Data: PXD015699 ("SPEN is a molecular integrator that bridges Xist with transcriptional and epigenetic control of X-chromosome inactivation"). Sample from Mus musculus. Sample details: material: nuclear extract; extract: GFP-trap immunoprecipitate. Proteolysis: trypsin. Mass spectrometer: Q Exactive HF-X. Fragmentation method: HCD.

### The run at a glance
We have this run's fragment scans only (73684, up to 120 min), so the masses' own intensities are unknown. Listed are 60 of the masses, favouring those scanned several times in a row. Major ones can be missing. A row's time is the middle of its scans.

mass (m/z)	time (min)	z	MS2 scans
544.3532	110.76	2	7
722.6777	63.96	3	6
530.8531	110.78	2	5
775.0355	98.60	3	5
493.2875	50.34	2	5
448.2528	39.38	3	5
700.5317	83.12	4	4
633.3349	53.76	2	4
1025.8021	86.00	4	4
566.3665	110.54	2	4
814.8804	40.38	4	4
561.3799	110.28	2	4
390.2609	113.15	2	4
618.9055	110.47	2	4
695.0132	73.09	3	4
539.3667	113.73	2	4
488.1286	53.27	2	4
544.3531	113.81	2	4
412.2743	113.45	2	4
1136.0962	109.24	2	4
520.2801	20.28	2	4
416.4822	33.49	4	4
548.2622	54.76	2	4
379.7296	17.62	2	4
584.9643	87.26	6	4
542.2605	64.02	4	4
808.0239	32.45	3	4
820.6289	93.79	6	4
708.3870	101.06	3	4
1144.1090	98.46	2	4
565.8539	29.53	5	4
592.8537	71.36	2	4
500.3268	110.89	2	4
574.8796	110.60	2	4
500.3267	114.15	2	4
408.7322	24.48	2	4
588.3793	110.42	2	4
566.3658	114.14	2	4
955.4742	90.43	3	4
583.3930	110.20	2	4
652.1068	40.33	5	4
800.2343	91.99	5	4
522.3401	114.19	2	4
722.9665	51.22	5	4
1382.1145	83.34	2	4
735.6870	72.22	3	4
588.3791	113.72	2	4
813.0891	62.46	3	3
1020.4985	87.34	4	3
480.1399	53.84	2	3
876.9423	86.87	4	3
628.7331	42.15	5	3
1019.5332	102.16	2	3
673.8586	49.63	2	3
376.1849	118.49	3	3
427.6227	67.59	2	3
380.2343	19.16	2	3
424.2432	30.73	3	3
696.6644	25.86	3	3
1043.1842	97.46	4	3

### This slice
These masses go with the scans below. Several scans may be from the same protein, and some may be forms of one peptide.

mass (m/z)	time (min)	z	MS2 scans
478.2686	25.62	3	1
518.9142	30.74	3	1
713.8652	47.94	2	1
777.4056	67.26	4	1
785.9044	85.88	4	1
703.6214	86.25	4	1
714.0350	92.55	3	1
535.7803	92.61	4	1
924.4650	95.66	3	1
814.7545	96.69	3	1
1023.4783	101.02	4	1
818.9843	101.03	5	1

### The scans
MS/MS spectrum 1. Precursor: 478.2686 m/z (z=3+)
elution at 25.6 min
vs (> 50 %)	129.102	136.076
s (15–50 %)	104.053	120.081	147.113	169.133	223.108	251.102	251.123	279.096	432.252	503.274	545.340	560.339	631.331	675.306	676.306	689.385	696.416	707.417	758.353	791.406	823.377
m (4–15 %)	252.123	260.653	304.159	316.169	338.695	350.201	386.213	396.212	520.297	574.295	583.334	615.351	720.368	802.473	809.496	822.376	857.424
Likeliest peptide: FRQAQLEEGKVK, probability 0.90
From: Pre-mRNA-splicing factor ISY1 homolog (Isy1, Q69ZQ2)
Fragment matches:
m/z 120.081: Imm-F
m/z 129.102: y1-H2O
m/z 147.113: y1
m/z 316.169: b5++
m/z 503.274: b4
m/z 560.339: y5
m/z 631.331: b5
m/z 689.385: y6
m/z 802.473: y7

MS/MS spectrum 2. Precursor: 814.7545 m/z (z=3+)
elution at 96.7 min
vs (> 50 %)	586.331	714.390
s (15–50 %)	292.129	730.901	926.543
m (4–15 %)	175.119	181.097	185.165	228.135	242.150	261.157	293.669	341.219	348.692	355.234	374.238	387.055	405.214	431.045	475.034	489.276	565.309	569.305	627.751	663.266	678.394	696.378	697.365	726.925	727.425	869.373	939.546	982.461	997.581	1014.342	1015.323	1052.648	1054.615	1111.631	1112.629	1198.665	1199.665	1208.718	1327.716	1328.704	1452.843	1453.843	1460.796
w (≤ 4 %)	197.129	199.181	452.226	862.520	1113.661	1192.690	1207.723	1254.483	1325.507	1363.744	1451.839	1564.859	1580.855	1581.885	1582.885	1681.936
Likeliest peptide: HVDMDLSALPPTTAMAILLYNR, probability 0.90
From: Integrator complex subunit 8 (Ints8, Q80V86)
Fragment matches:
m/z 175.119: y1
m/z 452.226: y3
m/z 565.309: y4
m/z 678.394: y5
m/z 730.901: y13++
m/z 862.520: y7
m/z 982.461: b9
m/z 1363.744: y12
m/z 1460.796: y13
Probably mixed in: YQLLQLVEPFGVISNHLILNK (3+, m/z 813.47): y2 261.157, b2 292.129, y3 374.238, b3 405.214, y11 1207.723, y13 1451.839

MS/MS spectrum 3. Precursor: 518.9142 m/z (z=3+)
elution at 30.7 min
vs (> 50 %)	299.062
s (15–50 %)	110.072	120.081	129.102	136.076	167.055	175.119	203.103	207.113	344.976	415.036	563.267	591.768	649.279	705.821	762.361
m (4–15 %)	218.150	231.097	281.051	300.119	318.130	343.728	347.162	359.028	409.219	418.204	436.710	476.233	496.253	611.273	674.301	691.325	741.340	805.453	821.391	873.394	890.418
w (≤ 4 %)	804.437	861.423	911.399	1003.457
Likeliest peptide: YASETLQAQSEEAK, probability 0.90
From: Pre-mRNA-splicing factor ISY1 homolog (Isy1, Q69ZQ2)
Fragment matches:
m/z 129.102: y1-H2O
m/z 136.076: Imm-Y
m/z 207.113: a2
m/z 218.150: y2
m/z 300.119: internal SET-H2O
m/z 318.130: internal SET
m/z 436.710: y8-H2O++
m/z 476.233: y4
m/z 563.267: y5
m/z 674.301: y6-NH3
m/z 691.325: y6
m/z 762.361: y7
m/z 873.394: y8-NH3
m/z 890.418: y8

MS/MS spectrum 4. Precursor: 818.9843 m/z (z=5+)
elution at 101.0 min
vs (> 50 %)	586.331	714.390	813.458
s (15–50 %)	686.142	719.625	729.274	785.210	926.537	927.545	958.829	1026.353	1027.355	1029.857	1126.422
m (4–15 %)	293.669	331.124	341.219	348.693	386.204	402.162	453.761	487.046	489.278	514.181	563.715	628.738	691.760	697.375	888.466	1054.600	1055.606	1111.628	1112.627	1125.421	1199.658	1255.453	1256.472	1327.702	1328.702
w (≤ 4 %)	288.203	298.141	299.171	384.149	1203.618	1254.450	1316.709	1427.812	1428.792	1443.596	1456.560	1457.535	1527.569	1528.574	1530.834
Likeliest peptide: SLQEQNSHDAMDSYYDYIWDVTILEYLTYLHHK, probability 0.60
From: Integrator complex subunit 8 (Ints8, Q80V86), if the peptide is right
Fragment matches:
m/z 697.375: y5
m/z 1203.618: y9
m/z 1316.709: y10
m/z 1443.596: b13
m/z 1530.834: y12

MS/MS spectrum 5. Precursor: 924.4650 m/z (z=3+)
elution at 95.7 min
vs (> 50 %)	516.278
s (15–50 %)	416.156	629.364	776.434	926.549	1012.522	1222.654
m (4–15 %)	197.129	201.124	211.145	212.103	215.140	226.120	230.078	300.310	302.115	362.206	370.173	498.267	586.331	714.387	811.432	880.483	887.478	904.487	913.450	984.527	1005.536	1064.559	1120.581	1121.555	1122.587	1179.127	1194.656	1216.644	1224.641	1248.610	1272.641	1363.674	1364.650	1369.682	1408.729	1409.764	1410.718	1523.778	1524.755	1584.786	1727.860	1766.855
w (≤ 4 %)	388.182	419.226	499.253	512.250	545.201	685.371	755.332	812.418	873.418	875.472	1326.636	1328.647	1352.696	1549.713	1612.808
Likeliest peptide: NDWLDLRVPIWDQDTQFLPGSQK, probability 0.99
From: WD repeat-containing protein 74 (Wdr74, Q8VCG3)
Fragment matches:
m/z 197.129: internal VP
m/z 211.145: internal PI
m/z 230.078: b2
m/z 302.115: internal DW
m/z 362.206: y3
m/z 370.173: internal PGSQ
m/z 416.156: b3
m/z 419.226: y4
m/z 498.267: y5-H2O
m/z 499.253: y5-NH3
m/z 512.250: internal PIWD
m/z 516.278: y5
m/z 545.201: internal WDQD
m/z 629.364: y6
m/z 755.332: internal PIWDQD
m/z 776.434: y7
m/z 887.478: y8-NH3
m/z 904.487: y8
m/z 913.450: b7
m/z 984.527: a8
m/z 1005.536: y9
m/z 1012.522: b8
m/z 1064.559: y18++
m/z 1120.581: y10
m/z 1194.656: a10
m/z 1222.654: b10
m/z 1248.610: y11
m/z 1363.674: y12
m/z 1408.729: b11
m/z 1523.778: b12
m/z 1549.713: y13
m/z 1766.855: b14

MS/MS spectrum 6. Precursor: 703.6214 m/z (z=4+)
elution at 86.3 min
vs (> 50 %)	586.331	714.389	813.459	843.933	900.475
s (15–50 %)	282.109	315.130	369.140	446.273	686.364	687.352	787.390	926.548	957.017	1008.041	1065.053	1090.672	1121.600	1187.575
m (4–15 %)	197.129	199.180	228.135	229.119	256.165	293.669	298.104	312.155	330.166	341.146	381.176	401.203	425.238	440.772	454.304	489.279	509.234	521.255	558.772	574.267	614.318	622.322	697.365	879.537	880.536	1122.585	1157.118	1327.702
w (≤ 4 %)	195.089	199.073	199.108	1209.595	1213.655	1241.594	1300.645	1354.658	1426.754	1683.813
Likeliest peptide: ANEALAIDTLLISDELFRHQDVATR, probability 0.90
From: Protein pelota homolog (Pelo, Q80X73)
Fragment matches:
m/z 256.165: internal ALA
m/z 298.104: b3-NH3
m/z 312.155: internal IDT-H2O
m/z 315.130: b3
m/z 330.166: internal IDT
m/z 369.140: b4-NH3
m/z 401.203: internal AIDT
m/z 446.273: y4
m/z 686.364: y11++
m/z 787.390: y13++
m/z 843.933: y14++
m/z 900.475: y15++
m/z 957.017: y16++
m/z 1065.053: y18++
m/z 1121.600: y19++
m/z 1157.118: y20++
m/z 1213.655: y21++

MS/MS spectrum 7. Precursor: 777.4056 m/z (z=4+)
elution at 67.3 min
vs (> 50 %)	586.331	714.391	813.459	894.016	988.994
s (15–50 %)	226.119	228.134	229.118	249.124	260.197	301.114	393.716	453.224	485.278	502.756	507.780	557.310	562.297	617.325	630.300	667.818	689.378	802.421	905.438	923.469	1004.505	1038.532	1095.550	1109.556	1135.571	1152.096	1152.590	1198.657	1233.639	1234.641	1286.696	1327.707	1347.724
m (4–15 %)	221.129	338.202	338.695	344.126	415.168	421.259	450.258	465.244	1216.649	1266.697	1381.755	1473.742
Likeliest peptide: QAKPGPPQLNVMNQMQQEKELTENILK, probability 0.90
From: Integrator complex subunit 8 (Ints8, Q80V86)
Fragment matches:
m/z 260.197: y2
m/z 338.695: b7++
m/z 393.716: b8-H2O++
m/z 450.258: b9-H2O++
m/z 465.244: b5-NH3
m/z 507.780: b10-NH3++
m/z 557.310: b11-NH3++
m/z 562.297: b6-NH3
m/z 802.421: y13++
m/z 923.469: y15++
m/z 988.994: y16++
m/z 1038.532: y17++
m/z 1095.550: y18++
m/z 1152.096: y19++
m/z 1152.590: y19++ isotope
m/z 1198.657: y10-H2O
m/z 1327.707: y11-NH3

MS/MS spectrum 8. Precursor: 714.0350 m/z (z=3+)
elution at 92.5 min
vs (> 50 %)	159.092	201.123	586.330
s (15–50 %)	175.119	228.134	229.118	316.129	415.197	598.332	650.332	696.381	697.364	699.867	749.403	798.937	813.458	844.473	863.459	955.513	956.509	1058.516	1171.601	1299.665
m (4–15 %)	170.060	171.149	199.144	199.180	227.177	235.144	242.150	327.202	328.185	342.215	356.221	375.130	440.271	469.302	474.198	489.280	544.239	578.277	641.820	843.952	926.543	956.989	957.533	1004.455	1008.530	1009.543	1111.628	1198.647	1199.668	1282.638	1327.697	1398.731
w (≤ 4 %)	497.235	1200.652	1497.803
Likeliest peptide: DLWEVVVQICSVSNQHKR, probability 0.99
From: Integrator complex subunit 8 (Ints8, Q80V86)
Fragment matches:
m/z 159.092: Imm-W
m/z 171.149: internal VV-CO
m/z 175.119: y1
m/z 199.144: internal VV
m/z 201.123: a2
m/z 228.134: internal VQ
m/z 229.118: b2
m/z 242.150: internal QI
m/z 316.129: internal WE
m/z 327.202: internal VVQ
m/z 328.185: internal EVV
m/z 415.197: b3
m/z 440.271: y3
m/z 544.239: b4
m/z 641.820: y11-NH3++
m/z 650.332: y11++
m/z 699.867: y12++
m/z 749.403: y13++
m/z 798.937: y14++
m/z 863.459: y15++
m/z 955.513: y8
m/z 956.509: y16++
m/z 1058.516: y9
m/z 1171.601: y10
m/z 1282.638: y11-NH3
m/z 1299.665: y11
m/z 1398.731: y12
m/z 1497.803: y13

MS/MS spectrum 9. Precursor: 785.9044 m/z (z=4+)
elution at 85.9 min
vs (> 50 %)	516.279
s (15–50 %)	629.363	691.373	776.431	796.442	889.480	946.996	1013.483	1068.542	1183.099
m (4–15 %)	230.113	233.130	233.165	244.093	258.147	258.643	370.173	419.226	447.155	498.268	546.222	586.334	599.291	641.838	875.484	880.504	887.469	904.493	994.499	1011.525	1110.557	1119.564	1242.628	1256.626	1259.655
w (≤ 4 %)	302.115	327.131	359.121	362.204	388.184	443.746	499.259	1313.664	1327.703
Against scan 5, the neutral mass is about 369.22 Da heavier. Recurring here: that scan's y3, y4, y5, y6, y7 and y8. Shifted by that mass: scan 5's b2 to 599.291 (b5 here).
Likeliest peptide: NVRNDWLDLRVPIWDQDTQFLPGSQK, probability 0.99
From: WD repeat-containing protein 74 (Wdr74, Q8VCG3)
Fragment matches:
m/z 230.113: internal TQ
m/z 244.093: internal DQ
m/z 258.147: y2-NH3
m/z 258.643: y5++
m/z 302.115: internal DW
m/z 359.121: internal DQD
m/z 362.204: y3
m/z 370.173: internal PGSQ
m/z 419.226: y4
m/z 443.746: y8-H2O++
m/z 498.268: y5-H2O
m/z 516.279: y5
m/z 599.291: b5
m/z 629.363: y6
m/z 641.838: b10++
m/z 691.373: b11++
m/z 776.431: y7
m/z 796.442: b13++
m/z 887.469: y8-NH3
m/z 889.480: b14++
m/z 904.493: y8
m/z 946.996: b15++
m/z 1013.483: b8
m/z 1068.542: b17++
m/z 1110.557: b18-NH3++
m/z 1183.099: b19++
m/z 1256.626: b20++

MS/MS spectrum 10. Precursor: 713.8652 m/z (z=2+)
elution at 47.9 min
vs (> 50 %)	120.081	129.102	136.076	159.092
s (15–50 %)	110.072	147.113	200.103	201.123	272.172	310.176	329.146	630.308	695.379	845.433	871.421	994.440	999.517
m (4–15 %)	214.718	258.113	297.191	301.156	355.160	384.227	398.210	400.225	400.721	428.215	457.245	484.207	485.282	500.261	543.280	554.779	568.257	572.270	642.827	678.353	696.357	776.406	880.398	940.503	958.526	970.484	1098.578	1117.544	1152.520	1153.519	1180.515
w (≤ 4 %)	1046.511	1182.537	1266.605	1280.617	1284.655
Likeliest peptide: AAGEVKALDDFYK, probability 0.99
From: Protein pelota homolog (Pelo, Q80X73)
Fragment matches:
m/z 120.081: Imm-F
m/z 129.102: y1-H2O
m/z 136.076: Imm-Y
m/z 147.113: y1
m/z 200.103: b3
m/z 310.176: y2
m/z 329.146: b4
m/z 428.215: b5
m/z 457.245: y3
m/z 500.261: y8++
m/z 572.270: y4
m/z 642.827: y11++
m/z 678.353: y12++
m/z 871.421: y7
m/z 970.484: b10
m/z 999.517: y8
m/z 1098.578: y9
m/z 1117.544: b11
m/z 1280.617: b12
m/z 1284.655: y11
Probably mixed in: SLRDMGYGNWISKPQEEK (3+, m/z 713.35): b2 201.123, y5 630.308, y7 845.433, b8 880.398, y8 958.526, b9 994.440, b10 1180.515

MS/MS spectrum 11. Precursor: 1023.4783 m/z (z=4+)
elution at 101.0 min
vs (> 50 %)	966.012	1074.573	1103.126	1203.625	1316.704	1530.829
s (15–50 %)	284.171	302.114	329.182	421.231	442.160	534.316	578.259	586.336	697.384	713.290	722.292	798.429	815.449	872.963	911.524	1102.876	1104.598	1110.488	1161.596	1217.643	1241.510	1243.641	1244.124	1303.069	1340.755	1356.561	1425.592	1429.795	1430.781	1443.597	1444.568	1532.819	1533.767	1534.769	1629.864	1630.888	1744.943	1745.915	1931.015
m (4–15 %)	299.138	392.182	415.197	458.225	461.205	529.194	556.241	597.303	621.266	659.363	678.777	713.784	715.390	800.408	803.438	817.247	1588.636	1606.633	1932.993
Likeliest peptide: SLQEQNSHDAMDSYYDYIWDVTILEYLTYLHHK, probability 0.99
From: Integrator complex subunit 8 (Ints8, Q80V86)
Fragment matches:
m/z 284.171: y2
m/z 302.114: internal WD
m/z 329.182: b3
m/z 392.182: internal DYI
m/z 415.197: internal IWD
m/z 421.231: y3
m/z 442.160: internal YYD
m/z 458.225: b4
m/z 529.194: internal DSYY
m/z 534.316: y4
m/z 578.259: internal DYIW
m/z 621.266: b11++
m/z 678.777: b12++
m/z 697.384: y5
m/z 713.290: b13-H2O++
m/z 713.784: b13-NH3++
m/z 715.390: y11++
m/z 722.292: b13++
m/z 798.429: y6
m/z 815.449: y13++
m/z 872.963: y14++
m/z 911.524: y7
m/z 966.012: y15++
m/z 1074.573: y8
m/z 1110.488: b10
m/z 1161.596: y18++
m/z 1203.625: y9
m/z 1241.510: b11
m/z 1316.704: y10
m/z 1356.561: b12
m/z 1425.592: b13-H2O
m/z 1429.795: y11
m/z 1443.597: b13
m/z 1530.829: y12
m/z 1588.636: b14-H2O
m/z 1606.633: b14
m/z 1744.943: y14
m/z 1931.015: y15

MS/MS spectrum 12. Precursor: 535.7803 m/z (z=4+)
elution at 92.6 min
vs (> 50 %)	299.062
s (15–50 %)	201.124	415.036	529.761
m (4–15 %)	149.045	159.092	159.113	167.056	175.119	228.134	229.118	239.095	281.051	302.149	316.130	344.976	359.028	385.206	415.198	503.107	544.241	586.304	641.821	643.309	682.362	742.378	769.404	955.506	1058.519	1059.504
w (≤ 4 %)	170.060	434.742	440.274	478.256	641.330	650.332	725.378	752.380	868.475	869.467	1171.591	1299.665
The same neutral mass as scan 8, at another charge and at about the same time. The peaks in common include that scan's b4, y1, y3, y8, y9, y10, y11 and y11++.
Likeliest peptide: DLWEVVVQICSVSNQHKR, probability 0.99
From: Integrator complex subunit 8 (Ints8, Q80V86)
Fragment matches:
m/z 159.092: Imm-W
m/z 175.119: y1
m/z 201.124: a2
m/z 228.134: internal VQ
m/z 229.118: b2
m/z 316.130: internal WE
m/z 385.206: y6++
m/z 415.198: b3
m/z 434.742: y7++
m/z 440.274: y3
m/z 478.256: y8++
m/z 529.761: y9++
m/z 544.241: b4
m/z 586.304: y10++
m/z 641.330: y11-H2O++
m/z 641.821: y11-NH3++
m/z 643.309: b5
m/z 650.332: y11++
m/z 742.378: b6
m/z 752.380: y6-NH3
m/z 769.404: y6
m/z 868.475: y7
m/z 955.506: y8
m/z 1058.519: y9
m/z 1171.591: y10
m/z 1299.665: y11

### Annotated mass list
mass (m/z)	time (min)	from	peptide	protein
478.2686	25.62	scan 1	FRQAQLEEGKVK	Isy1
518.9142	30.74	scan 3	YASETLQAQSEEAK	Isy1
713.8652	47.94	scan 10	AAGEVKALDDFYK	Pelo
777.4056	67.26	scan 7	QAKPGPPQLNVMNQMQQEKELTENILK	Ints8
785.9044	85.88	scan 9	NVRNDWLDLRVPIWDQDTQFLPGSQK	Wdr74
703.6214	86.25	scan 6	ANEALAIDTLLISDELFRHQDVATR	Pelo
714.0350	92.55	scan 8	DLWEVVVQICSVSNQHKR	Ints8
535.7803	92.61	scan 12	DLWEVVVQICSVSNQHKR	Ints8
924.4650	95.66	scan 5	NDWLDLRVPIWDQDTQFLPGSQK	Wdr74
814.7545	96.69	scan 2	HVDMDLSALPPTTAMAILLYNR	Ints8
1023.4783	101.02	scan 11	SLQEQNSHDAMDSYYDYIWDVTILEYLTYLHHK	Ints8
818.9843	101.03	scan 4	SLQEQNSHDAMDSYYDYIWDVTILEYLTYLHHK (uncertain)	Ints8, if the peptide is right

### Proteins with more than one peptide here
- Scans 1 and 3: 2 peptides of Pre-mRNA-splicing factor ISY1 homolog (Isy1, Q69ZQ2). These scans cover residues 15-26 and 267-280 of its 285 residues.
- Scans 2, 7, 8, 11 and 12: 4 peptides of Integrator complex subunit 8 (Ints8, Q80V86). These scans cover residues 127-148, 163-189, 716-733 and 915-947 of its 995 residues. Scan 4 may belong here too.
- Scans 5 and 9: 2 peptides of WD repeat-containing protein 74 (Wdr74, Q8VCG3). These scans cover residues 172-197 of its 384 residues.
- Scans 6 and 10: 2 peptides of Protein pelota homolog (Pelo, Q80X73). These scans cover residues 271-283 and 302-326 of its 385 residues.